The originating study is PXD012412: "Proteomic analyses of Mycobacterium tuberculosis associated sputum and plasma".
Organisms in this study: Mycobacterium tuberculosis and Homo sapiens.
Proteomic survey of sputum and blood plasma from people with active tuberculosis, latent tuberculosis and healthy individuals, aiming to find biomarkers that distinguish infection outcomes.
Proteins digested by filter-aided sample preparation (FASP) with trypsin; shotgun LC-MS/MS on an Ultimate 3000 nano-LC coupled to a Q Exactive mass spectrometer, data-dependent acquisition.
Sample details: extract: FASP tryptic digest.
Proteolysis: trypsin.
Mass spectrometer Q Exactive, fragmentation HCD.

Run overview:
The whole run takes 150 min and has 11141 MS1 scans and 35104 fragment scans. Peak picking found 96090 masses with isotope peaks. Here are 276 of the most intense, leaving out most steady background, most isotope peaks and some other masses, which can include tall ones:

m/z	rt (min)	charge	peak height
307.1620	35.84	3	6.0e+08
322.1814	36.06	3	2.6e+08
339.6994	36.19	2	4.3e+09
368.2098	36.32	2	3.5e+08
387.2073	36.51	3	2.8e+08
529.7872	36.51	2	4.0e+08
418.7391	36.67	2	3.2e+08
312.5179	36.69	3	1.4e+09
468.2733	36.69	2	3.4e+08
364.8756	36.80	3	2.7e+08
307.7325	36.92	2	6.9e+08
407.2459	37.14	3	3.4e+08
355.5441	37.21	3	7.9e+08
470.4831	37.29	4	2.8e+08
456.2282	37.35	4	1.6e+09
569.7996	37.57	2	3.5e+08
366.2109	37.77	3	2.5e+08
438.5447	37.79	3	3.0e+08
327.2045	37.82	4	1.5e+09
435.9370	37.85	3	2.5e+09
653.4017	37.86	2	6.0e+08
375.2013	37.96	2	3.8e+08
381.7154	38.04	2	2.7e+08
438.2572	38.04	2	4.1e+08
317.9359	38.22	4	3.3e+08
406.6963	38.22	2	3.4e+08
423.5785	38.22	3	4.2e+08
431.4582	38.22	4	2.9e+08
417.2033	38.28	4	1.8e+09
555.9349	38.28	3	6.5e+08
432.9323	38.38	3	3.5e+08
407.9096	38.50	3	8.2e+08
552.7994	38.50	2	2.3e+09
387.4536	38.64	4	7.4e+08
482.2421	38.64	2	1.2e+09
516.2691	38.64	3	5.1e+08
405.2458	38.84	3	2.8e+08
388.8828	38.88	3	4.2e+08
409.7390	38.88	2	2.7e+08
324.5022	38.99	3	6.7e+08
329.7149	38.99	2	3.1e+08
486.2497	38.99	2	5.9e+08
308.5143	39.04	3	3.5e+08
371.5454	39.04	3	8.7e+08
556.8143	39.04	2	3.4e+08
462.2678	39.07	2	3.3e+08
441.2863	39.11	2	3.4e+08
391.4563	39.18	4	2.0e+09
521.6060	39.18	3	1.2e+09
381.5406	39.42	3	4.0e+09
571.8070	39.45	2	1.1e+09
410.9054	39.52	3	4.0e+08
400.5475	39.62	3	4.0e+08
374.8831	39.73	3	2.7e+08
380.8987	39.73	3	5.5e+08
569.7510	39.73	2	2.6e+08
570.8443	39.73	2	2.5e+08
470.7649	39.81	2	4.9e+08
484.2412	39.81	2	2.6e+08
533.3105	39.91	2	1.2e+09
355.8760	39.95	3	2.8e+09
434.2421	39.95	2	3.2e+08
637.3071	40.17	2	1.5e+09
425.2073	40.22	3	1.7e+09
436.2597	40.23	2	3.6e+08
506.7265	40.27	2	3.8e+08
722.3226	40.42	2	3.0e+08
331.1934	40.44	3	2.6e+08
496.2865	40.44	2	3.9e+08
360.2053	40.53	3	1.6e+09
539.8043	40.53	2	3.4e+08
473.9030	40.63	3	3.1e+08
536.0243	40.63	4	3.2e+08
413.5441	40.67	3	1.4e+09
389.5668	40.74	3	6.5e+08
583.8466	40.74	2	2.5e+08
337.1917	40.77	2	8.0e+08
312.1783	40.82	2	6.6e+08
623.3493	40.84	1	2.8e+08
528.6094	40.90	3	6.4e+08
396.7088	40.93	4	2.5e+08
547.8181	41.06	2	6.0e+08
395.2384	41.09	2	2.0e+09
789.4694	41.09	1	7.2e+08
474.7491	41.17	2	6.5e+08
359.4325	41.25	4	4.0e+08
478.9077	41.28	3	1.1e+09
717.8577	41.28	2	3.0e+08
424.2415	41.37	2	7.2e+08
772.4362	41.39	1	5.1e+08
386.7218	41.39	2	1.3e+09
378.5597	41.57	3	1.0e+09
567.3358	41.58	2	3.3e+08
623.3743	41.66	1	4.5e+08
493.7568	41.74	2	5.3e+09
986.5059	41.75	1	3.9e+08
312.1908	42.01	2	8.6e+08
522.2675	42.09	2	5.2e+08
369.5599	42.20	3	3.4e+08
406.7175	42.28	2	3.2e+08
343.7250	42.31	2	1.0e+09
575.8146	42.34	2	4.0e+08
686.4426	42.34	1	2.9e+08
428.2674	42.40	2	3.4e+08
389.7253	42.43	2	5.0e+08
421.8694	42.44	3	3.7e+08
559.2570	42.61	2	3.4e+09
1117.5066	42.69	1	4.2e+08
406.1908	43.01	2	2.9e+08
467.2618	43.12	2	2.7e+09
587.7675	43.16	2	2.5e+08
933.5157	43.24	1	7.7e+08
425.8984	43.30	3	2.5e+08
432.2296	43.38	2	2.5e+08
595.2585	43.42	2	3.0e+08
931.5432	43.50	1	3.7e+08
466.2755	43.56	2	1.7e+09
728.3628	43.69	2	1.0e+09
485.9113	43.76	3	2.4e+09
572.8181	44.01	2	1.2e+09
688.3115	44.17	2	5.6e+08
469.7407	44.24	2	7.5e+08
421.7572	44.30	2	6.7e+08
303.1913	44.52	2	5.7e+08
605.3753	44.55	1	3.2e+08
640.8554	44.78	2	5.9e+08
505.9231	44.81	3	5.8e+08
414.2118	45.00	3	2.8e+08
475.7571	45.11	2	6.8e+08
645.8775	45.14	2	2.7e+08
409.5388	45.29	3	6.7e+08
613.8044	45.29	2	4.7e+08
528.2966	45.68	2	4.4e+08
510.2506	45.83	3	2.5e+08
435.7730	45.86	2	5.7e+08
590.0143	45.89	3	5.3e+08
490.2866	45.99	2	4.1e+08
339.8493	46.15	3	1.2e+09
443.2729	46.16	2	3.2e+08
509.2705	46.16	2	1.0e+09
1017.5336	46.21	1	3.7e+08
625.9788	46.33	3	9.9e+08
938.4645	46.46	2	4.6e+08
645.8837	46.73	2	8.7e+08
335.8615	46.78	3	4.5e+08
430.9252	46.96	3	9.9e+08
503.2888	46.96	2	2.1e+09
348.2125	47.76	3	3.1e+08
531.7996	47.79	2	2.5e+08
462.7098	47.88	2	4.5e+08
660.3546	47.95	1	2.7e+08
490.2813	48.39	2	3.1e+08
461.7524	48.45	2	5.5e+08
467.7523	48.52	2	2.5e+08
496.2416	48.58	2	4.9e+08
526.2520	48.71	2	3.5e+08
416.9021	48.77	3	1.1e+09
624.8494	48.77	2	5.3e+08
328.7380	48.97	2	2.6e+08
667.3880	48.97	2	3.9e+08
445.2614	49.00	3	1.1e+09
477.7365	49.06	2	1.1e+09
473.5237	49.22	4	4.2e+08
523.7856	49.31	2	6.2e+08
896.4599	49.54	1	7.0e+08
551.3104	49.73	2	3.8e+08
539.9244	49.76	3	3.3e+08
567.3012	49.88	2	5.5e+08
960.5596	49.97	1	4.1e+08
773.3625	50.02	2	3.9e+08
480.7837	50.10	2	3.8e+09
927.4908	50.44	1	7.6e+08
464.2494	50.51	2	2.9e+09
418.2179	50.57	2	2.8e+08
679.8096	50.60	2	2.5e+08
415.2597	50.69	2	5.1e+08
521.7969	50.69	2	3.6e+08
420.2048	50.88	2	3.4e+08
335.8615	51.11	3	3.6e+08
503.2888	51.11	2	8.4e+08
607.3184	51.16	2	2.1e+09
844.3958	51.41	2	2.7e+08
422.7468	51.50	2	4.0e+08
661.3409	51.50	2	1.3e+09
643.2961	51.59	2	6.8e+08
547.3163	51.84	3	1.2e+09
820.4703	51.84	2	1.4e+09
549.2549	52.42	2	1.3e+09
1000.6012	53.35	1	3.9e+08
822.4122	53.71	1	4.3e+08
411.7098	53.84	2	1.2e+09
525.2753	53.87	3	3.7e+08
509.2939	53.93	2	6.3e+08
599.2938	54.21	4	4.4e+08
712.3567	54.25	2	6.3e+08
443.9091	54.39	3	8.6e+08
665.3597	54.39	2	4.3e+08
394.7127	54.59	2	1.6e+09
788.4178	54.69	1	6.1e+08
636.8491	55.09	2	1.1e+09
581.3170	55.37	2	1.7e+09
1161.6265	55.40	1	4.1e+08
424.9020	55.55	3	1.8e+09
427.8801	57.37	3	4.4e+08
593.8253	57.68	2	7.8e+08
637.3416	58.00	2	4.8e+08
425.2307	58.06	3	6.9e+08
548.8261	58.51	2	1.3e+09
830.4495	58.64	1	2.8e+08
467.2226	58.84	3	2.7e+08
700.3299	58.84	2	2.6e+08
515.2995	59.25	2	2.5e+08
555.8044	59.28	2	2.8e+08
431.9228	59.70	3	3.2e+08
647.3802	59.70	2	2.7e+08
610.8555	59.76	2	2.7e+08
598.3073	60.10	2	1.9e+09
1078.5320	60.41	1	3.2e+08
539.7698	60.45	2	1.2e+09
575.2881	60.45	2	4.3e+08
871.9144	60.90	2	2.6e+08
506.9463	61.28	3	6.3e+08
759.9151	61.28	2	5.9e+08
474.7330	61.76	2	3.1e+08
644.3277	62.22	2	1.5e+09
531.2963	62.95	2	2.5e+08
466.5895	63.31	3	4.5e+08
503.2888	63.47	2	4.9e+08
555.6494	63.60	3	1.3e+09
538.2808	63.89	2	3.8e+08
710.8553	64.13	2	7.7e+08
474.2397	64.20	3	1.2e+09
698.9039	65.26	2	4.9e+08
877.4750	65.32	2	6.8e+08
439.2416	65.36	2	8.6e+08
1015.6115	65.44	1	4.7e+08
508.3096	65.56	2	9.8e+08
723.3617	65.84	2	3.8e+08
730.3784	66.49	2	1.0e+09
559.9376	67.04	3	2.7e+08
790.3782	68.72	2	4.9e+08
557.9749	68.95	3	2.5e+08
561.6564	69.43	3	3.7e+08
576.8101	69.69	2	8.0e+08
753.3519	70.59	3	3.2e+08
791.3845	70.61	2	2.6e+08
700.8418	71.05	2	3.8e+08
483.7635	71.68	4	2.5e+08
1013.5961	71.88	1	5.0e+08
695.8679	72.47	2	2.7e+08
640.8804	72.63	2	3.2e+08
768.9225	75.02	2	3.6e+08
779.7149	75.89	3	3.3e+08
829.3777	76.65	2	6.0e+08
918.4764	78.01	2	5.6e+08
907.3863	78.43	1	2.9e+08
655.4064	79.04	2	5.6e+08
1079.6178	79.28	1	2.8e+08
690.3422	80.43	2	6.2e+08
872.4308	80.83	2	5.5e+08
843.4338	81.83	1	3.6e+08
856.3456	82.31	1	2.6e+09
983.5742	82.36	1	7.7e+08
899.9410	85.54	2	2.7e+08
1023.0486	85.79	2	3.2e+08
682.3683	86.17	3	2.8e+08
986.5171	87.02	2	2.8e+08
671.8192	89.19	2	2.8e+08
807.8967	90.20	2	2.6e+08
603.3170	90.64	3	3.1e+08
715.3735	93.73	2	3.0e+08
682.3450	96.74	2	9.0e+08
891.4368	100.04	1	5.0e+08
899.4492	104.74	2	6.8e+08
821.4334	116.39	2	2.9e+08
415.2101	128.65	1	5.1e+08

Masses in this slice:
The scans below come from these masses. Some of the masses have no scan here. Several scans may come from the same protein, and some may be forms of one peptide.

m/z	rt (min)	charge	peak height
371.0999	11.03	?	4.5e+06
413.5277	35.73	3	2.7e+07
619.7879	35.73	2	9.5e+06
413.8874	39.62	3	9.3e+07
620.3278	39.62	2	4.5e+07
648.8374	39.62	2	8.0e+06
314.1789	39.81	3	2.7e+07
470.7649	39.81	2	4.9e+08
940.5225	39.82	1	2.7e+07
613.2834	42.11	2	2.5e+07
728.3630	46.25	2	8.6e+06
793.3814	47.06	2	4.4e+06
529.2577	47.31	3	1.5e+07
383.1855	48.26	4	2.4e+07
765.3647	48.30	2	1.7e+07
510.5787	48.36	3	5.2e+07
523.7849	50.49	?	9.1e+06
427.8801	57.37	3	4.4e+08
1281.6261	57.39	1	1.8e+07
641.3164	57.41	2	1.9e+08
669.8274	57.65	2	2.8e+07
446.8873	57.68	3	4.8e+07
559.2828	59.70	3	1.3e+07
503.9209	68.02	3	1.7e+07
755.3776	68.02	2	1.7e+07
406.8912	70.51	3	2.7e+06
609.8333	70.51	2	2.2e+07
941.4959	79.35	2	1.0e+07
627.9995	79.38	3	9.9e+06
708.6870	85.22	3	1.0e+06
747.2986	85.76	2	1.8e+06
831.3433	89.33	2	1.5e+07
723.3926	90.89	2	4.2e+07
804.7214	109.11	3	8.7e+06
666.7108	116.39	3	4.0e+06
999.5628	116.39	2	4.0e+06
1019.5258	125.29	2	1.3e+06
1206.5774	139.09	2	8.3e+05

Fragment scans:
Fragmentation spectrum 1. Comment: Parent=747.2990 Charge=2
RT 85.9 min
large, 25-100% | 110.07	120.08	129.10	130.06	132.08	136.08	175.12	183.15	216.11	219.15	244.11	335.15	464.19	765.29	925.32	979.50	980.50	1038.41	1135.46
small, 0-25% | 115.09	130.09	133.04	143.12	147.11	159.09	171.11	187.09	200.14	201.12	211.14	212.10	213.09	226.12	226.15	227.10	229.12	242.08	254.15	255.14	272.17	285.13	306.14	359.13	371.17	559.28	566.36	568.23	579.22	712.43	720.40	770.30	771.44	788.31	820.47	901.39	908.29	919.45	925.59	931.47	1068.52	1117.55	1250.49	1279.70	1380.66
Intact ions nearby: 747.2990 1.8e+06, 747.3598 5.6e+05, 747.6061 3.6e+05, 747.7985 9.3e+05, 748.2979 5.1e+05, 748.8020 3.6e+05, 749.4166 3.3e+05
Matched peaks:
1135.46 → y(8)+
925.32 → y(6)+
244.11 → b(2)+
765.29 → y(5)+
216.11 → a(2)+
464.19 → y(3)+
335.15 → y(2)+
1038.41 → y(7)+
175.12 → y(1)+
568.23 → y(8)++
579.22 → y(4)+
159.09 → imm W
1250.49 → y(9)+
133.04 → imm C(cam)
359.13 → b(3)+
371.17 → int PLC[Carbamidomethyl]
908.29 → y(6)-NH3+
Hits:
  GWDPLC[Carbamidomethyl]WDEC[Carbamidomethyl]R - very strong, 99%
From: IgGFc-binding protein (FCGBP, Q9Y6R7)

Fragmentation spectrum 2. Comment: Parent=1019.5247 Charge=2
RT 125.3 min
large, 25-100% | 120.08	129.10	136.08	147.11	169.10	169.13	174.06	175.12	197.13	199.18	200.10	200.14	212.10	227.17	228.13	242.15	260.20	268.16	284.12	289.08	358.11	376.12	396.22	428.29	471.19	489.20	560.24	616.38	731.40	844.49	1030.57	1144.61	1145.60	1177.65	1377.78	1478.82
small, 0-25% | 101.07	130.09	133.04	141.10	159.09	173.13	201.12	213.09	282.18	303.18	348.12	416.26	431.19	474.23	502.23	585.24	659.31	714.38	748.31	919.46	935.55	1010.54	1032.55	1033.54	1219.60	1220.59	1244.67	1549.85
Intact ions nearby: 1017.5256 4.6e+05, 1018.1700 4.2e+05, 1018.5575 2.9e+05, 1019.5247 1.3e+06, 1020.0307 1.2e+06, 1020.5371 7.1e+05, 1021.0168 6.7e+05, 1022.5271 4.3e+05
Matched peaks:
358.11 → b(3)-H2O+
120.08 → imm F
731.40 → y(13)-NH3++
471.19 → b(4)-H2O+
376.12 → b(3)+
489.20 → b(4)+
129.10 → y(1)-H2O+
147.11 → y(1)+
1478.82 → y(13)+
289.08 → b(2)+
560.24 → b(5)+
1177.65 → y(10)+
174.06 → b(1)+
1377.78 → y(12)+
130.09 → y(1)-NH3+
1549.85 → y(14)+
101.07 → imm Q
348.12 → a(3)+
935.55 → y(8)+
Hits:
  [Acetyl]-MDSLATSINQFALELSKK - very strong, 99%
From: Serpin B10 (SERPINB10, P48595)

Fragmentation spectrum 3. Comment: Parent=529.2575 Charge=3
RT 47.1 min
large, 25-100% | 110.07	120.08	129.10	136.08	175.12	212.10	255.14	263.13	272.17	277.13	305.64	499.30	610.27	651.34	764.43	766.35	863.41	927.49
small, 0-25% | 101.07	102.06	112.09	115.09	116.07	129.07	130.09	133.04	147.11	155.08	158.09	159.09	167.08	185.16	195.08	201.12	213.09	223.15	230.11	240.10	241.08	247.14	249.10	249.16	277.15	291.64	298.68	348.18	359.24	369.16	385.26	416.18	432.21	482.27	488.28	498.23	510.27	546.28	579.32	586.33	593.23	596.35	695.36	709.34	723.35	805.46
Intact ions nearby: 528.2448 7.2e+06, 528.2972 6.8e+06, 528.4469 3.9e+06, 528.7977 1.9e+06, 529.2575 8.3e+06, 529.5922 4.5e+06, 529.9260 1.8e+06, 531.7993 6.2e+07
Matched peaks:
110.07 → imm H
175.12 → y(1)+
136.08 → imm Y
305.64 → b(5)++
277.13 → b(4)++
863.41 → y(7)+
766.35 → y(6)+
610.27 → b(5)+
695.36 → a(6)+
158.09 → y(1)-NH3+
723.35 → b(6)+
112.09 → imm R-NH3
546.28 → y(4)+
709.34 → y(5)+
432.21 → y(7)++
159.09 → imm W
Hits:
  SRDH[Carbamidomethyl]GLPGYNAWR - very weak, 25%
  [Carbamidomethyl]-SRDHGLPGYNAWR - very weak, 25%
  SRD[Carbamidomethyl]HGLPGYNAWR - very weak, 20%
From: Myeloperoxidase (MPO, P05164) (or a close relative), if the peptide is right

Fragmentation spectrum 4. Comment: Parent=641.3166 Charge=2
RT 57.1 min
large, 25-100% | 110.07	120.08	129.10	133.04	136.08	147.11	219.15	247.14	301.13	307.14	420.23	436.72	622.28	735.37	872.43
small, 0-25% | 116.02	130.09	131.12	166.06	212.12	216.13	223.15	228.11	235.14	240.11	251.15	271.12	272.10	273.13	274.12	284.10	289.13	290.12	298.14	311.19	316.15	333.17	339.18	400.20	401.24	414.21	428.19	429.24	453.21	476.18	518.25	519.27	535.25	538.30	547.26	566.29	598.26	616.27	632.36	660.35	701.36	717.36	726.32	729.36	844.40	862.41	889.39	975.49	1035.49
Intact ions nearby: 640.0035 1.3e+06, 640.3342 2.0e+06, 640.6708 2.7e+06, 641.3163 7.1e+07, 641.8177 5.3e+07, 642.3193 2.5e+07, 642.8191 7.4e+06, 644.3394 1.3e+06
Matched peaks:
120.08 → imm F
219.15 → a(2)+
110.07 → imm H
307.14 → y(2)+
301.13 → int YH
735.37 → y(6)+
622.28 → y(5)+
436.72 → y(7)++
136.08 → imm Y
247.14 → b(2)+
129.10 → y(1)-H2O+
872.43 → y(7)+
133.04 → imm C(cam)
147.11 → y(1)+
420.23 → y(3)+
251.15 → int HL
453.21 → int HLSD
130.09 → y(1)-NH3+
273.13 → int YH-CO
862.41 → b(7)+
1035.49 → y(8)+
414.21 → int YHL
316.15 → int LSD
223.15 → int HL-CO
547.26 → b(4)+
519.27 → a(4)+
518.25 → y(8)++
660.35 → b(5)+
289.13 → y(2)-H2O+
535.25 → y(4)+
274.12 → int LC[Carbamidomethyl]
290.12 → y(2)-NH3+
400.20 → int VYH
632.36 → a(5)+
975.49 → b(8)+
476.18 → int SDLC[Carbamidomethyl]
429.24 → int LSDL
298.14 → int LSD-H2O
844.40 → b(7)-H2O+
717.36 → y(6)-H2O+
Hits:
  FVYHLSDLC[Carbamidomethyl]K - very strong, 99%
From: Immunoglobulin J chain (JCHAIN, P01591)

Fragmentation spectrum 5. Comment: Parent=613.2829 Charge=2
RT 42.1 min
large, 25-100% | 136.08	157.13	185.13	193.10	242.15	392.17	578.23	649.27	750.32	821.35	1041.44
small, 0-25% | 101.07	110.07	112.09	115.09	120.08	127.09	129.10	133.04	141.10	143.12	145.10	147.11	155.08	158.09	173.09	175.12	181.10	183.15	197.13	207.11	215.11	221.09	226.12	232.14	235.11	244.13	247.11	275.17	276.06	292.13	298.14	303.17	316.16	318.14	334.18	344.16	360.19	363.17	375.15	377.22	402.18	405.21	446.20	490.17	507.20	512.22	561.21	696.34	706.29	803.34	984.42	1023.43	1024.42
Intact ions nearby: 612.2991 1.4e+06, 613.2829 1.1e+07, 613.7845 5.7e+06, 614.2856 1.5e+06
Matched peaks:
157.13 → a(2)+
821.35 → y(8)+
1041.44 → y(10)+
392.17 → y(3)+
750.32 → y(7)+
136.08 → imm Y
185.13 → b(2)+
649.27 → y(6)+
193.10 → int GY-CO
242.15 → b(3)+
578.23 → y(5)+
221.09 → int GY
175.12 → y(1)+
292.13 → int GYA
507.20 → y(4)+
984.42 → y(9)+
377.22 → a(4)+
803.34 → y(8)-H2O+
158.09 → y(1)-NH3+
375.15 → y(3)-NH3+
173.09 → int AT
1023.43 → y(10)-H2O+
133.04 → imm C(cam)
226.12 → int ATA-H2O
207.11 → int YA-CO
232.14 → y(2)+
402.18 → y(8)-H2O++
145.10 → int AT-CO
490.17 → y(4)-NH3+
112.09 → imm R-NH3
155.08 → int AT-H2O
235.11 → int YA
1024.42 → y(10)-NH3+
334.18 → int IGY
215.11 → y(2)-NH3+
561.21 → y(5)-NH3+
244.13 → int ATA
512.22 → y(10)-H2O++
405.21 → b(4)+
276.06 → int DC[Carbamidomethyl]
Hits:
  AIGYATAADC[Carbamidomethyl]GR - very strong, 99%
From: IgGFc-binding protein (FCGBP, Q9Y6R7)

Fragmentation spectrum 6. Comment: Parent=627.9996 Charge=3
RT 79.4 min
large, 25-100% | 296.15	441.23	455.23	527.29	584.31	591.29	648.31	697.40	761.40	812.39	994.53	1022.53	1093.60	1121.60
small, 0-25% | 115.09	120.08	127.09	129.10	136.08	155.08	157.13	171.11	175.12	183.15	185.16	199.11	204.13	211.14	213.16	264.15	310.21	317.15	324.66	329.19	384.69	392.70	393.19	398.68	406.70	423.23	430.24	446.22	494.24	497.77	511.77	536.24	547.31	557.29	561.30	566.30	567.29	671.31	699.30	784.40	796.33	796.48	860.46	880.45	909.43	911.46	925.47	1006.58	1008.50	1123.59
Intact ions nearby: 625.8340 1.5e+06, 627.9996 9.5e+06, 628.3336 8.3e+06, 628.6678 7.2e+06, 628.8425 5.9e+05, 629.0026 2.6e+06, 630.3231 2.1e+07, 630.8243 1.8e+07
Matched peaks:
584.31 → y(6)-CH4SO+
1022.53 → b(8)+
812.39 → b(6)+
648.31 → y(6)+
527.29 → y(10)-NH3++
697.40 → y(7)-CH4SO+
455.23 → b(7)++
591.29 → y(5)+
1121.60 → b(9)+
994.53 → a(8)+
761.40 → y(7)+
1093.60 → a(9)+
296.15 → y(5)++
211.14 → int LP
183.15 → int LP-CO
784.40 → a(6)+
175.12 → y(1)+
699.30 → b(5)+
494.24 → y(4)+
430.24 → y(4)-CH4SO+
136.08 → imm Y
185.16 → int LV-CO
536.24 → b(4)+
511.77 → b(8)++
860.46 → y(8)+
310.21 → int PLV
393.19 → y(3)+
155.08 → int GP
264.15 → y(5)-CH4SO++
127.09 → int GP-CO
213.16 → int LV
171.11 → int LG
329.19 → y(3)-CH4SO+
671.31 → a(5)+
446.22 → b(7)-H2O++
406.70 → b(6)++
561.30 → b(9)++
324.66 → y(6)++
199.11 → int PT
Hits:
  TYRDYLPLVLGPTAM[Oxidation]R - very strong, 99%
From: Myeloperoxidase (MPO, P05164)

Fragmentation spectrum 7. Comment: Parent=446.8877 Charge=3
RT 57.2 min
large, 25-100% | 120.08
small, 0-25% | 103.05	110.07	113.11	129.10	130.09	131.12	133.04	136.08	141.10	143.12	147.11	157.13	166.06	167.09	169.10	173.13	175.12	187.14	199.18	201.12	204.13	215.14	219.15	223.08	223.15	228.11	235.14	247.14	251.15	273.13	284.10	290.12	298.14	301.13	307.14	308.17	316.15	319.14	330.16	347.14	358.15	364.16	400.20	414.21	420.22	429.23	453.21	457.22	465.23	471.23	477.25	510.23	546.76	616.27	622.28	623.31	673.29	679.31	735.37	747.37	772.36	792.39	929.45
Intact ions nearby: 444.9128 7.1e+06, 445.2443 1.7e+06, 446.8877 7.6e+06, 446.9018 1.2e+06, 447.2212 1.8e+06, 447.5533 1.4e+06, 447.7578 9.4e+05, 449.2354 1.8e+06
Matched peaks:
120.08 → imm F
110.07 → imm H
219.15 → a(2)+
136.08 → imm Y
358.15 → int YH[Carbamidomethyl]
465.23 → y(7)++
129.10 → y(1)-H2O+
130.09 → y(1)-NH3+
133.04 → imm C(cam)
147.11 → y(1)+
307.14 → y(2)+
173.13 → int LS-CO
201.12 → int LS
457.22 → int VYH[Carbamidomethyl]
735.37 → y(6)+
316.15 → int LSD
420.22 → y(3)+
510.23 → int H[Carbamidomethyl]LSD
308.17 → int H[Carbamidomethyl]L
546.76 → y(8)++
471.23 → int YH[Carbamidomethyl]L
622.28 → y(5)+
929.45 → y(7)+
429.23 → int LSDL
290.12 → y(2)-NH3+
330.16 → int YH[Carbamidomethyl]-CO
298.14 → int LSD-H2O
247.14 → b(2)+
Hits:
  FVYH[Carbamidomethyl]LSDLC[Carbamidomethyl]K - weak, 40%
  FVYHLSD[Carbamidomethyl]LC[Carbamidomethyl]K - very weak, 30%
From: Immunoglobulin J chain (JCHAIN, P01591), if the peptide is right

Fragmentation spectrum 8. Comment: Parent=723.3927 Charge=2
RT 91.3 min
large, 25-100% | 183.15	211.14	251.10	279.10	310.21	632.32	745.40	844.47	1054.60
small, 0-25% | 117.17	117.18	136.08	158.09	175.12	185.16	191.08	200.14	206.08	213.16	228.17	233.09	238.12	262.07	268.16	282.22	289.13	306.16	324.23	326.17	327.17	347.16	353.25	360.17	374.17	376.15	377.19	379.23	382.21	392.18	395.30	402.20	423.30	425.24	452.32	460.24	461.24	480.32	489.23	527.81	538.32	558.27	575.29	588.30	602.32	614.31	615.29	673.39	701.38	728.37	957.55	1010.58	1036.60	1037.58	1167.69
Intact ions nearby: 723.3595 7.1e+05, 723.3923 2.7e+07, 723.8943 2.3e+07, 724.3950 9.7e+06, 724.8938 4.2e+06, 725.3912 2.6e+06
Matched peaks:
1054.60 → y(10)+
251.10 → a(2)+
632.32 → y(6)+
745.40 → y(7)+
211.14 → int LP
279.10 → b(2)+
844.47 → y(8)+
183.15 → int LP-CO
310.21 → int PLV
575.29 → y(5)+
957.55 → y(9)+
175.12 → y(1)+
615.29 → y(6)-NH3+
136.08 → imm Y
392.18 → b(3)+
423.30 → int LPLV
489.23 → b(4)+
527.81 → y(10)++
324.23 → int LPL
185.16 → int LV-CO
728.37 → y(7)-NH3+
701.38 → b(6)+
558.27 → y(5)-NH3+
1037.58 → y(10)-NH3+
213.16 → int LV
673.39 → a(6)+
602.32 → b(5)+
1167.69 → y(11)+
374.17 → b(3)-H2O+
377.19 → y(3)+
306.16 → y(2)+
360.17 → y(3)-NH3+
289.13 → y(2)-NH3+
158.09 → y(1)-NH3+
327.17 → int GPTA
461.24 → a(4)+
480.32 → int PLVLG
268.16 → int LGP
614.31 → y(6)-H2O+
1036.60 → y(10)-H2O+
Hits:
  DYLPLVLGPTAMR - very strong, 99%
From: Myeloperoxidase (MPO, P05164)

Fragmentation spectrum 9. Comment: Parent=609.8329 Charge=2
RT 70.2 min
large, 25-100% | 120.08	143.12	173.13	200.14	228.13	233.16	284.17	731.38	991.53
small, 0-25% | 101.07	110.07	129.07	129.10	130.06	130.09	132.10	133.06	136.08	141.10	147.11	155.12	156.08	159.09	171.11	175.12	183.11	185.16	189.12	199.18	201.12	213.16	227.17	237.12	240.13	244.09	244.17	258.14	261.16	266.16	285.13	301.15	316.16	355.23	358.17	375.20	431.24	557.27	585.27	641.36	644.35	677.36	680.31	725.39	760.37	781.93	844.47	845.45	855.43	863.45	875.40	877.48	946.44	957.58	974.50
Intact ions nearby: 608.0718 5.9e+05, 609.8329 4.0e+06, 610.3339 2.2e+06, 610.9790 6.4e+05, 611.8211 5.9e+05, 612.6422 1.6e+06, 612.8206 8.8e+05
Matched peaks:
200.14 → a(2)+
120.08 → imm F
173.13 → int LS-CO
991.53 → y(8)+
228.13 → b(2)+
731.38 → y(6)+
284.17 → y(2)+
233.16 → int LF-CO
844.47 → y(7)+
375.20 → b(3)+
183.11 → int LS-H2O
129.10 → y(1)-H2O+
110.07 → imm H
431.24 → y(3)+
201.12 → int LS
266.16 → y(2)-H2O+
147.11 → y(1)+
285.13 → int FH
130.09 → y(1)-NH3+
358.17 → b(3)-NH3+
261.16 → int LF
301.15 → int SNV
644.35 → y(5)+
974.50 → y(8)-NH3+
Hits:
  NLFLSNVFHK - very strong, 99%
From: Serpin B10 (SERPINB10, P48595)

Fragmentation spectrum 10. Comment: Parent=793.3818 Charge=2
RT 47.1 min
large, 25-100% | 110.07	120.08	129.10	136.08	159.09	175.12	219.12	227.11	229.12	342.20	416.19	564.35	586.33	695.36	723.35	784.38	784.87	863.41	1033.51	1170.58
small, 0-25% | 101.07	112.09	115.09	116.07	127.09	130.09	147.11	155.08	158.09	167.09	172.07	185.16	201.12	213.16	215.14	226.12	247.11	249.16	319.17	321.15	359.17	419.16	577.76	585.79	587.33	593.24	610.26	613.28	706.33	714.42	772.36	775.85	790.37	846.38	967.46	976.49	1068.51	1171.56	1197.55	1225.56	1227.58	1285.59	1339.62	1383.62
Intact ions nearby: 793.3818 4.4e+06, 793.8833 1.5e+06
Matched peaks:
175.12 → y(1)+
784.87 → prec-NH3++
863.41 → y(7)+
416.19 → b(3)+
136.08 → imm Y
1170.58 → y(10)+
723.35 → b(6)+
110.07 → imm H
784.38 → prec-H2O++
1033.51 → y(9)+
695.36 → a(6)+
159.09 → imm W
158.09 → y(1)-NH3+
706.33 → b(12)++
593.24 → b(5)-NH3+
577.76 → b(10)++
976.49 → y(8)+
1285.59 → y(11)+
1225.56 → b(11)+
846.38 → y(7)-NH3+
613.28 → b(11)++
585.79 → y(10)++
112.09 → imm R-NH3
610.26 → b(5)+
155.08 → int PG
127.09 → int PG-CO
Hits:
  [Carbamidomethyl]-SRDHGLPGYNAWR - weak, 60%
  SRD[Carbamidomethyl]HGLPGYNAWR - very weak, 5%
From: Myeloperoxidase (MPO, P05164) (or a close relative), if the peptide is right

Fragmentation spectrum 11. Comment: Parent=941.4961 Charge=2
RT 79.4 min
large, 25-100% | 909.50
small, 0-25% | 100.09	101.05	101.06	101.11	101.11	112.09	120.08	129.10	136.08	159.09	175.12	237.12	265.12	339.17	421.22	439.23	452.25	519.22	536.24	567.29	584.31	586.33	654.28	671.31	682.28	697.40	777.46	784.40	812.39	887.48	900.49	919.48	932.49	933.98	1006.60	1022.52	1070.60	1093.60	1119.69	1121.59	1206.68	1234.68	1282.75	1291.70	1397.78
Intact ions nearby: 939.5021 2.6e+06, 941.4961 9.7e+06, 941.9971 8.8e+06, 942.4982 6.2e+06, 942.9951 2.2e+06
Same neutral mass as scan 6, at another charge and at about the same time. The peaks in common include that scan's b(4)+, b(6)+, b(8)+, b(9)+ and y(1)+.
Matched peaks:
909.50 → prec-CH4SO++
1006.60 → y(10)-CH4SO+
175.12 → y(1)+
536.24 → b(4)+
237.12 → a(2)+
812.39 → b(6)+
136.08 → imm Y
1121.59 → b(9)+
1282.75 → y(12)-CH4SO+
1234.68 → b(10)+
1397.78 → y(13)-CH4SO+
1093.60 → a(9)+
421.22 → b(3)+
697.40 → y(7)-CH4SO+
584.31 → y(6)-CH4SO+
1119.69 → y(11)-CH4SO+
519.22 → b(4)-NH3+
1070.60 → y(10)+
784.40 → a(6)+
1291.70 → b(11)+
1022.52 → b(8)+
1206.68 → a(10)+
682.28 → b(5)-NH3+
932.49 → prec-H2O++
112.09 → imm R-NH3
265.12 → b(2)+
Hits:
  TYRDYLPLVLGPTAM[Oxidation]R - very strong, 98%
From: Myeloperoxidase (MPO, P05164)

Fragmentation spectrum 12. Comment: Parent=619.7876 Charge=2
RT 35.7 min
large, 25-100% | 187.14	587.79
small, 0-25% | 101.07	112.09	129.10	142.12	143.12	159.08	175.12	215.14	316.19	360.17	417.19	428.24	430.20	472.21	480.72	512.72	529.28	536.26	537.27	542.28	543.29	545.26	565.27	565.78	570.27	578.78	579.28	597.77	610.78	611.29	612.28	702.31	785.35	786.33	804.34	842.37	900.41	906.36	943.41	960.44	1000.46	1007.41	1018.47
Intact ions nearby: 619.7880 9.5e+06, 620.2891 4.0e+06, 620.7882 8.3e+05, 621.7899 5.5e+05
Matched peaks:
587.79 → prec-CH4SO++
187.14 → a(2)+
215.14 → b(2)+
175.12 → y(1)+
480.72 → y(8)-CH4SO++
542.28 → y(4)-NH3+
112.09 → imm R-NH3
1007.41 → y(8)-NH3+
702.31 → y(5)-NH3+
611.29 → prec-H2O++ iso1
316.19 → b(3)+
906.36 → y(7)-NH3+
360.17 → y(5)++
610.78 → prec-H2O++
428.24 → y(3)-NH3+
1000.46 → b(9)-CH4SO+
960.44 → y(8)-CH4SO+
512.72 → y(8)++
Hits:
  TITGM[Oxidation]C[Carbamidomethyl]NNRR - strong, 90%
From: Myeloperoxidase (MPO, P05164)

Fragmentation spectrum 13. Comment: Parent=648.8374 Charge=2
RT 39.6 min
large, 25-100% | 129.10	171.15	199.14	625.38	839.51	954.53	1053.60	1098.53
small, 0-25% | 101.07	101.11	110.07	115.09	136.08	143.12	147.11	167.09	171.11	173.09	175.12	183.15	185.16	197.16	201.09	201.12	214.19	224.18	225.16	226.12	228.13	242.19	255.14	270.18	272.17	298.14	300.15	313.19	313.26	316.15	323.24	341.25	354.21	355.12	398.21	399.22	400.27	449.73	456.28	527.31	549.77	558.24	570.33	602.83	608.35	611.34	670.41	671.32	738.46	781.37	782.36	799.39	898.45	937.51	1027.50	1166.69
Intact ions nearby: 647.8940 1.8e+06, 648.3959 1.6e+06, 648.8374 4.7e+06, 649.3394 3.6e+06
Matched peaks:
129.10 → y(1)-H2O+
171.15 → a(2)+
199.14 → b(2)+
1098.53 → y(9)+
558.24 → y(4)+
898.45 → y(7)+
398.21 → y(3)+
671.32 → y(5)+
799.39 → y(6)+
110.07 → imm H
270.18 → b(3)+
300.15 → int VAE
242.19 → a(3)+
782.36 → y(6)-NH3+
1027.50 → y(8)+
399.22 → b(4)+
101.11 → imm K
147.11 → y(1)+
549.77 → y(9)++
449.73 → y(7)++
101.07 → imm Q
Hits:
  VVAEVQIC[Carbamidomethyl]H[Carbamidomethyl]GK - moderate, 75%
From: IgGFc-binding protein (FCGBP, Q9Y6R7), if the peptide is right

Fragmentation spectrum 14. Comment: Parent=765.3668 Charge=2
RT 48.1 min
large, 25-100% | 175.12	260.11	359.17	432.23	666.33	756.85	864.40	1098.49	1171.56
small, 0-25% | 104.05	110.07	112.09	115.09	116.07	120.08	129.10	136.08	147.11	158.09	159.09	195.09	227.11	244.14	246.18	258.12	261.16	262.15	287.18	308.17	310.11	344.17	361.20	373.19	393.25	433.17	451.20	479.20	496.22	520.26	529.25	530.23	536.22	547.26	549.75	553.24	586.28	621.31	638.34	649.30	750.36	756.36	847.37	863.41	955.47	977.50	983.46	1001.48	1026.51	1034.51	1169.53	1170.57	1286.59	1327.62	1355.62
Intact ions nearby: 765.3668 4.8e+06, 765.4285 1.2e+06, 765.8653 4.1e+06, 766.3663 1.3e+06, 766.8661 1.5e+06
Matched peaks:
432.23 → y(3)+
1098.49 → b(10)+
175.12 → y(1)+
864.40 → y(7)+
359.17 → b(3)+
666.33 → b(6)+
1171.56 → y(10)+
756.85 → prec-NH3++
159.09 → imm W
373.19 → b(7)-H2O++
756.36 → prec-H2O++
227.11 → b(2)-NH3+
638.34 → a(6)+
536.22 → b(5)-NH3+
649.30 → b(6)-NH3+
1034.51 → y(9)+
110.07 → imm H
136.08 → imm Y
344.17 → y(2)-NH3+
244.14 → b(2)+
547.26 → y(4)+
955.47 → a(9)+
1169.53 → b(11)+
1327.62 → a(12)+
158.09 → y(1)-NH3+
433.17 → int PGYN[Deamidated]
1286.59 → y(11)+
361.20 → y(2)+
983.46 → b(9)+
847.37 → y(7)-NH3+
549.75 → b(10)++
553.24 → b(5)+
496.22 → b(4)+
1355.62 → b(12)+
258.12 → int AW
112.09 → imm R-NH3
310.11 → int DHG
308.17 → int HGL
530.23 → y(4)-NH3+
479.20 → b(4)-NH3+
529.25 → y(4)-H2O+
195.09 → int HG
586.28 → y(10)++
Hits:
  SRDHGLPGYN[Deamidated]AWR - very strong, 99%
From: Myeloperoxidase (MPO, P05164) (or a close relative)

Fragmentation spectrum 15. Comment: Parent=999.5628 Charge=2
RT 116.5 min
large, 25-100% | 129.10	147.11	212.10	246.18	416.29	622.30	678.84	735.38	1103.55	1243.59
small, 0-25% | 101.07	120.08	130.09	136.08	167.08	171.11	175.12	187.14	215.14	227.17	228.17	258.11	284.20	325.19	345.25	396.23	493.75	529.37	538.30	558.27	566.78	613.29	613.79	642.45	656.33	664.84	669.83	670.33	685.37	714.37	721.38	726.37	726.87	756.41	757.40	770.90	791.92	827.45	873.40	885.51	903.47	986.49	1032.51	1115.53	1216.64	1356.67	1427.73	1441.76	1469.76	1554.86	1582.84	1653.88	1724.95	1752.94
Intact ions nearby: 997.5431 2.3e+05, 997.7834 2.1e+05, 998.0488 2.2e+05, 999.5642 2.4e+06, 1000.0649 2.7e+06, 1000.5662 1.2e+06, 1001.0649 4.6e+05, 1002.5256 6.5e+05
Matched peaks:
678.84 → b(12)++
622.30 → b(11)++
246.18 → y(2)+
735.38 → b(13)++
147.11 → y(1)+
1243.59 → b(11)+
416.29 → y(4)+
129.10 → y(1)-H2O+
1356.67 → b(12)+
670.33 → b(12)-NH3++
1115.53 → b(10)+
345.25 → y(3)+
558.27 → b(10)++
1469.76 → b(13)+
613.79 → b(11)-NH3++
130.09 → y(1)-NH3+
726.87 → b(13)-NH3++
1653.88 → b(15)+
873.40 → b(8)+
669.83 → b(12)-H2O++
529.37 → y(5)+
227.17 → int LL
986.49 → b(9)+
1752.94 → b(16)+
101.07 → imm Q
791.92 → b(14)++
613.29 → b(11)-H2O++
726.37 → b(13)-H2O++
885.51 → y(16)++
1582.84 → b(14)+
1724.95 → a(16)+
171.11 → int AV
827.45 → b(15)++
493.75 → b(9)++
1441.76 → a(13)+
258.11 → int EQ
228.17 → y(2)-H2O+
284.20 → int LAV
642.45 → y(6)+
Hits:
  IDRETSGNLEQLLLAVVK - very strong, 99%
From: Annexin A5 (ANXA5, P08758)

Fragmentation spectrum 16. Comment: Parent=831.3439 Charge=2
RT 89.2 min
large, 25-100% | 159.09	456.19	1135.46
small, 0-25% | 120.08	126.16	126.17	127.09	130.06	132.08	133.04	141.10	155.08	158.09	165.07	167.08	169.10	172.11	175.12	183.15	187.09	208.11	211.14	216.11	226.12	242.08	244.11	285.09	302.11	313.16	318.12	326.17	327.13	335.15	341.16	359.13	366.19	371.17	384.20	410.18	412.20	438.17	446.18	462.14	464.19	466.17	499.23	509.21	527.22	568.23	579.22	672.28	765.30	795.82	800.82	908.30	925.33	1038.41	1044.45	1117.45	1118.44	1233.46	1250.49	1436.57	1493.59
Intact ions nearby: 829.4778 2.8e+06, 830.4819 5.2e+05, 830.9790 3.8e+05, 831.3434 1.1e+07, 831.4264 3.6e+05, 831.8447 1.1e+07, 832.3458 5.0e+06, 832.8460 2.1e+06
Against scan 1, the neutral mass is about 168.09 Da heavier. Shared peaks include that scan's y(3)+, y(4)+, y(5)+, y(6)+, y(7)+, y(8)+, y(8)++ and y(9)+. Moved by the same mass: that scan's b(2)+ to 412.20 (b(4)+ here), b(3)+ to 527.22 (b(5)+ here).
Matched peaks:
1135.46 → y(8)+
456.19 → int PGWD
159.09 → imm W
141.10 → a(2)+
464.19 → y(3)+
384.20 → a(4)+
1250.49 → y(9)+
527.22 → b(5)+
925.33 → y(6)+
169.10 → b(2)+
335.15 → y(2)+
341.16 → int PGW
226.12 → b(3)+
765.30 → y(5)+
155.08 → int PG
1493.59 → y(11)+
568.23 → y(8)++
795.82 → y(12)++
175.12 → y(1)+
579.22 → y(4)+
1038.41 → y(7)+
412.20 → b(4)+
183.15 → int PL-CO
244.11 → int GW
371.17 → int PLC[Carbamidomethyl]
359.13 → int GWD
216.11 → int GW-CO
1118.44 → y(8)-NH3+
211.14 → int PL
1436.57 → y(10)+
672.28 → int PLC[Carbamidomethyl]WD
302.11 → int WD
318.12 → y(2)-NH3+
127.09 → int PG-CO
499.23 → a(5)+
462.14 → int C[Carbamidomethyl]WD
133.04 → imm C(cam)
1233.46 → y(9)-NH3+
908.30 → y(6)-NH3+
158.09 → y(1)-NH3+
208.11 → b(3)-H2O+
446.18 → y(3)-H2O+
509.21 → b(5)-H2O+
1117.45 → y(8)-H2O+
326.17 → int DPL
Hits:
  APGWDPLC[Carbamidomethyl]WDEC[Carbamidomethyl]R - very strong, 99%
From: IgGFc-binding protein (FCGBP, Q9Y6R7)

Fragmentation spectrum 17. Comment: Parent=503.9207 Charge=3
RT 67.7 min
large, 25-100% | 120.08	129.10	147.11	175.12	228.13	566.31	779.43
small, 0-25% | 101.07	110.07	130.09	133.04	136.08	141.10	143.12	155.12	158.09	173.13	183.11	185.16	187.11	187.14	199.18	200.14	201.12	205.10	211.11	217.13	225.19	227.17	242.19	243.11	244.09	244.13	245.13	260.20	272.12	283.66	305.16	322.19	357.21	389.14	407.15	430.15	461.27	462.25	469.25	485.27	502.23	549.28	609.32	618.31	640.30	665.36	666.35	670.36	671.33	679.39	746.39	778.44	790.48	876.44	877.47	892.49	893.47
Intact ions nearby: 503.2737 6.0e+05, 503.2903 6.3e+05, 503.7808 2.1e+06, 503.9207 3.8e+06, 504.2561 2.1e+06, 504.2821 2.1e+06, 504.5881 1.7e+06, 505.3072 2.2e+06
Matched peaks:
566.31 → y(4)+
120.08 → imm F
175.12 → y(1)+
469.25 → y(3)+
283.66 → y(4)++
133.04 → imm C(cam)
242.19 → b(2)+
549.28 → y(4)-NH3+
305.16 → y(2)-NH3+
322.19 → y(2)+
101.07 → imm Q
430.15 → int N[Deamidated]QAD
357.21 → b(3)+
671.33 → b(6)+
158.09 → y(1)-NH3+
485.27 → b(4)+
679.39 → y(5)+
Hits:
  IKN[Deamidated]QADC[Carbamidomethyl]IPFFR - strong, 95%
From: Myeloperoxidase (MPO, P05164)

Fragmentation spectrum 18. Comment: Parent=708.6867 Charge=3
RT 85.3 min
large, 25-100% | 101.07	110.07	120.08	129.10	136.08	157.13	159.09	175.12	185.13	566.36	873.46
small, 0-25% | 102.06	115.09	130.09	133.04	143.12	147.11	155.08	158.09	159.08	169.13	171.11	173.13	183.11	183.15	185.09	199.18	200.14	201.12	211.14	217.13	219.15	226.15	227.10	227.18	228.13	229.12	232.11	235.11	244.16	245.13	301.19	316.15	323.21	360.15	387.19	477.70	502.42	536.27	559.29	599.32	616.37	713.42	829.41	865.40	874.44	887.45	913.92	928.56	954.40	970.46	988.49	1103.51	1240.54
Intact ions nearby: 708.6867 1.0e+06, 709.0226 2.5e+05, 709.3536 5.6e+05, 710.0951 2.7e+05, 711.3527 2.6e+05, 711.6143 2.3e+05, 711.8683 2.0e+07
Matched peaks:
120.08 → imm F
873.46 → y(7)+
185.13 → b(2)+
157.13 → a(2)+
175.12 → y(1)+
110.07 → imm H
183.15 → int LP-CO
913.92 → y(15)++
865.40 → y(14)++
1103.51 → y(9)+
988.49 → y(8)+
227.18 → int LL
133.04 → imm C(cam)
217.13 → int PF-CO
360.15 → int PFD
616.37 → y(5)+
228.13 → int NL
200.14 → int NL-CO
970.46 → y(16)++
211.14 → int LP
158.09 → y(1)-NH3+
245.13 → int PF
199.18 → int LL-CO
Hits:
  ALLPFDNLHDDPC[Carbamidomethyl]LLTNR - strong, 90%
From: Myeloperoxidase (MPO, P05164) (or a close relative)

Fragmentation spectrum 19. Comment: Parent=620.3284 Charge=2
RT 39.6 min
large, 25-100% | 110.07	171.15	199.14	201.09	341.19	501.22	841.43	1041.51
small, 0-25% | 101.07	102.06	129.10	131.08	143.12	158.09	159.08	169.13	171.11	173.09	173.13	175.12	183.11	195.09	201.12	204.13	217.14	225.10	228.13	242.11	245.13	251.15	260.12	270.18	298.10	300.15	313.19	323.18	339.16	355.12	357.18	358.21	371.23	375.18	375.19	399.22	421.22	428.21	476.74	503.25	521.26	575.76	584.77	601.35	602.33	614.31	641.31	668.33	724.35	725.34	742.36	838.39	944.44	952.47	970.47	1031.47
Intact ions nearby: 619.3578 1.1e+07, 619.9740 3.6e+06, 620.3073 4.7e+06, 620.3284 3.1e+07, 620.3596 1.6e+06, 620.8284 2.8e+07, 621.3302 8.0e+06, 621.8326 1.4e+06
Matched peaks:
171.15 → a(2)+
199.14 → b(2)+
1041.51 → y(9)+
501.22 → y(4)+
110.07 → imm H
341.19 → y(3)+
201.09 → int AE
841.43 → y(7)+
614.31 → y(5)+
742.36 → y(6)+
300.15 → int VAE
270.18 → b(3)+
725.34 → y(6)-NH3+
970.47 → y(8)+
298.10 → int C[Carbamidomethyl]H
173.09 → int AE-CO
399.22 → b(4)+
204.13 → y(2)+
228.13 → int VQ
171.11 → int VA
129.10 → y(1)-H2O+
195.09 → int HG
521.26 → y(9)++
421.22 → y(7)++
143.12 → int VA-CO
428.21 → int AEVQ
371.23 → a(4)+
323.18 → y(3)-H2O+
476.74 → y(8)-H2O++
952.47 → y(8)-H2O+
102.06 → imm E
339.16 → int EVQ-H2O
355.12 → int C[Carbamidomethyl]HG
357.18 → int EVQ
101.07 → imm Q
Hits:
  VVAEVQIC[Carbamidomethyl]HGK - very strong, 99%
From: IgGFc-binding protein (FCGBP, Q9Y6R7)

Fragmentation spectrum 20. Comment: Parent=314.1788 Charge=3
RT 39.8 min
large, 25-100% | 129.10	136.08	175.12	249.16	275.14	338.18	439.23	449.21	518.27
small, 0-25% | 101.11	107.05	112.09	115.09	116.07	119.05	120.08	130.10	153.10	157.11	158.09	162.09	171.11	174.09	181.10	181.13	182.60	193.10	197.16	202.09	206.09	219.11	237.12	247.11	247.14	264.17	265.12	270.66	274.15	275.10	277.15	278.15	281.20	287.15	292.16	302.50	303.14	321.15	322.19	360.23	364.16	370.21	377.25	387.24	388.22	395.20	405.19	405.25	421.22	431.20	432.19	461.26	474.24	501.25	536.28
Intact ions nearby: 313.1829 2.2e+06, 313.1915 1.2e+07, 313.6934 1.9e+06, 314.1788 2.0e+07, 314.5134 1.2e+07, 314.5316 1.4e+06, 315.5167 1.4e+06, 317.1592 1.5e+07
Matched peaks:
136.08 → imm Y
175.12 → y(1)+
518.27 → y(4)-H2O+
338.18 → y(2)+
439.23 → y(3)+
275.14 → b(2)-NH3+
249.16 → int YL-CO
387.24 → b(3)-H2O+
158.09 → y(1)-NH3+
405.25 → b(3)+
237.12 → int TY-CO
247.11 → int TY-H2O
321.15 → y(2)-NH3+
274.15 → b(2)-H2O+
536.28 → y(4)+
388.22 → b(3)-NH3+
292.16 → b(2)+
421.22 → y(3)-H2O+
112.09 → imm R-NH3
377.25 → a(3)+
264.17 → a(2)+
101.11 → a(1)+
265.12 → int TY
277.15 → int YL
157.11 → y(1)-H2O+
Hits:
  KYLPTYR - very strong, 99%
From: Myeloperoxidase (MPO, P05164)

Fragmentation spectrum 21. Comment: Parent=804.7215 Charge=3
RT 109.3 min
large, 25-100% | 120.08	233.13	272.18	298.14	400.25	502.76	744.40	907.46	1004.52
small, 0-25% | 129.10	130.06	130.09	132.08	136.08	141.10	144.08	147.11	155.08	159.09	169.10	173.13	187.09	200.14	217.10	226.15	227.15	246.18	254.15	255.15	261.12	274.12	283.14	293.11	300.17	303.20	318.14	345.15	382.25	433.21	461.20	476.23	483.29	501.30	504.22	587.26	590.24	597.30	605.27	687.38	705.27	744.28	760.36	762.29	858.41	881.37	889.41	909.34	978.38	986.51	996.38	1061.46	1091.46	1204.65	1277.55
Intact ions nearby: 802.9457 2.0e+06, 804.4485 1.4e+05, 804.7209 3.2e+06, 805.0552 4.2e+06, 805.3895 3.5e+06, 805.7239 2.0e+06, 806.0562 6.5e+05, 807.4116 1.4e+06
Matched peaks:
400.25 → y(4)+
1004.52 → y(9)+
744.40 → y(7)+
120.08 → imm F
272.18 → a(2)+
233.13 → int PY-CO
502.76 → y(9)++
298.14 → int PAE
907.46 → y(8)+
501.30 → y(5)+
705.27 → int PAEYED
159.09 → imm W
590.24 → int PAEYE
136.08 → imm Y
261.12 → int PY
461.20 → int PAEY
169.10 → int PA
300.17 → b(2)+
318.14 → int PYG
129.10 → y(1)-H2O+
155.08 → int PG
254.15 → int PGV
147.11 → y(1)+
605.27 → int PYGWT
687.38 → y(6)+
141.10 → int PA-CO
986.51 → y(9)-H2O+
303.20 → y(3)+
293.11 → int EY
1277.55 → b(11)-H2O+
130.09 → y(1)-NH3+
597.30 → b(5)+
1061.46 → b(9)+
760.36 → b(6)+
246.18 → y(2)+
483.29 → y(5)-H2O+
345.15 → int GWT
889.41 → b(7)+
Hits:
  WLPAEYEDGFSLPYGWTPGVK - very strong, 99%
From: Myeloperoxidase (MPO, P05164)

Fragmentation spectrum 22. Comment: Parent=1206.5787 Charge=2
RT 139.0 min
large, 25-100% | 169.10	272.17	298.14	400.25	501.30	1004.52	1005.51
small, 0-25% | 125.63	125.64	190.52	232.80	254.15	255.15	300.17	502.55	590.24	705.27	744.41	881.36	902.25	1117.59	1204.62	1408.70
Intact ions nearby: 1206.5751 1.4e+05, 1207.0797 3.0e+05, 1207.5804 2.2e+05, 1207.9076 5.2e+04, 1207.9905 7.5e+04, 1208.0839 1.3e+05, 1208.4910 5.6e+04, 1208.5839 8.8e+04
Same neutral mass as scan 21, at another charge, but 30 min later. Recurring here: that scan's b(2)+, y(4)+, y(5)+, y(7)+ and y(9)+.
Matched peaks:
400.25 → y(4)+
1004.52 → y(9)+
298.14 → int PAE
272.17 → a(2)+
501.30 → y(5)+
169.10 → int PA
705.27 → int PAEYED
1408.70 → y(13)+
254.15 → int PGV
744.41 → y(7)+
1204.62 → y(11)+
300.17 → b(2)+
590.24 → int PAEYE
1117.59 → y(10)+
Hits:
  WLPAEYEDGFSLPYGWTPGVK - strong, 90%
From: Myeloperoxidase (MPO, P05164)

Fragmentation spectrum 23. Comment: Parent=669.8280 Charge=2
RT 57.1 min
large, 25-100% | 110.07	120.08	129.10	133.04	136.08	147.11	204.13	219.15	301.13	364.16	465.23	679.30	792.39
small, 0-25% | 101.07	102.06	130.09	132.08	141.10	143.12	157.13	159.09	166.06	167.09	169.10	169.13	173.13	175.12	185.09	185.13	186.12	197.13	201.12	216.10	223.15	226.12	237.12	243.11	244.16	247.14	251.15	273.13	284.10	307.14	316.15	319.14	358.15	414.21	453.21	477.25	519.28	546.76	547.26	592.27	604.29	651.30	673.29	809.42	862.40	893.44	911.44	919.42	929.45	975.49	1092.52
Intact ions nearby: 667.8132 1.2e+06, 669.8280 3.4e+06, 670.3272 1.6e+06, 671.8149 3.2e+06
Matched peaks: -
Hits: no peptide assigned

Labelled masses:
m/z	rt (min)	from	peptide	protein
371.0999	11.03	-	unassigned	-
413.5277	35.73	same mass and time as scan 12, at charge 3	TITGM[Oxidation]C[Carbamidomethyl]NNRR	MPO
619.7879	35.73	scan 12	TITGM[Oxidation]C[Carbamidomethyl]NNRR	MPO
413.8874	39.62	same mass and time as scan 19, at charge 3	VVAEVQIC[Carbamidomethyl]HGK	FCGBP
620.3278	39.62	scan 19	VVAEVQIC[Carbamidomethyl]HGK	FCGBP
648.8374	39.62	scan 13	VVAEVQIC[Carbamidomethyl]H[Carbamidomethyl]GK (uncertain)	FCGBP, if the peptide is right
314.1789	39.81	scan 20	KYLPTYR	MPO
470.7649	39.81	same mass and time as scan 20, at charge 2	KYLPTYR	MPO
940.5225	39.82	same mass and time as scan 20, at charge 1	KYLPTYR	MPO
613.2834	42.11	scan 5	AIGYATAADC[Carbamidomethyl]GR	FCGBP
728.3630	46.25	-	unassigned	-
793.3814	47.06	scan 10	[Carbamidomethyl]-SRDHGLPGYNAWR (uncertain)	MPO (or a close relative), if the peptide is right
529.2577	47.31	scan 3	SRDH[Carbamidomethyl]GLPGYNAWR (only a guess)	MPO (or a close relative), if the peptide is right
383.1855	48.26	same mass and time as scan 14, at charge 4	SRDHGLPGYN[Deamidated]AWR	MPO (or a close relative)
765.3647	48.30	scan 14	SRDHGLPGYN[Deamidated]AWR	MPO (or a close relative)
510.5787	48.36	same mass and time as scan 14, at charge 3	SRDHGLPGYN[Deamidated]AWR	MPO (or a close relative)
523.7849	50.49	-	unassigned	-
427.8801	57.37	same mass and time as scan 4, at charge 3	FVYHLSDLC[Carbamidomethyl]K	JCHAIN
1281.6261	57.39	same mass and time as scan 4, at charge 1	FVYHLSDLC[Carbamidomethyl]K	JCHAIN
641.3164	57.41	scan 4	FVYHLSDLC[Carbamidomethyl]K	JCHAIN
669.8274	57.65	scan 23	unassigned	-
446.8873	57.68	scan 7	FVYH[Carbamidomethyl]LSDLC[Carbamidomethyl]K (only a guess)	JCHAIN, if the peptide is right
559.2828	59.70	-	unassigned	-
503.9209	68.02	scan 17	IKN[Deamidated]QADC[Carbamidomethyl]IPFFR	MPO
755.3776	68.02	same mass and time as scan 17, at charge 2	IKN[Deamidated]QADC[Carbamidomethyl]IPFFR	MPO
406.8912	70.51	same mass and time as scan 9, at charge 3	NLFLSNVFHK	SERPINB10
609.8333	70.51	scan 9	NLFLSNVFHK	SERPINB10
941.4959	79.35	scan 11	TYRDYLPLVLGPTAM[Oxidation]R	MPO
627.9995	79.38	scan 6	TYRDYLPLVLGPTAM[Oxidation]R	MPO
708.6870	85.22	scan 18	ALLPFDNLHDDPC[Carbamidomethyl]LLTNR	MPO (or a close relative)
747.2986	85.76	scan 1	GWDPLC[Carbamidomethyl]WDEC[Carbamidomethyl]R	FCGBP
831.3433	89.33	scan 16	APGWDPLC[Carbamidomethyl]WDEC[Carbamidomethyl]R	FCGBP
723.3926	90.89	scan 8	DYLPLVLGPTAMR	MPO
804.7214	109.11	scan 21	WLPAEYEDGFSLPYGWTPGVK	MPO
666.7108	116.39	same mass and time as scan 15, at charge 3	IDRETSGNLEQLLLAVVK	ANXA5
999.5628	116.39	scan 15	IDRETSGNLEQLLLAVVK	ANXA5
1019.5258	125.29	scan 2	[Acetyl]-MDSLATSINQFALELSKK	SERPINB10
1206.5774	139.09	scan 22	WLPAEYEDGFSLPYGWTPGVK	MPO

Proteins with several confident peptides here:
- Scans 1, 5, 16 and 19: 4 peptides of IgGFc-binding protein (FCGBP, Q9Y6R7). These scans cover residues 423-434, 1846-1858 and 5277-5287 of its 5405 residues. Scan 13 may belong here too.
- Scans 2 and 9: 2 peptides of Serpin B10 (SERPINB10, P48595). These scans cover residues 1-18 and 330-339 of its 397 residues.
- Scans 6, 8, 11, 12, 14, 17, 18, 20, 21 and 22: 8 peptides of Myeloperoxidase (MPO, P05164). These scans cover residues 175-184, 198-218, 303-314, 375-392, 458-480 and 591-603 of its 745 residues. 2 of the peptides could also come from a close relative. Scans 3 and 10 may belong here too.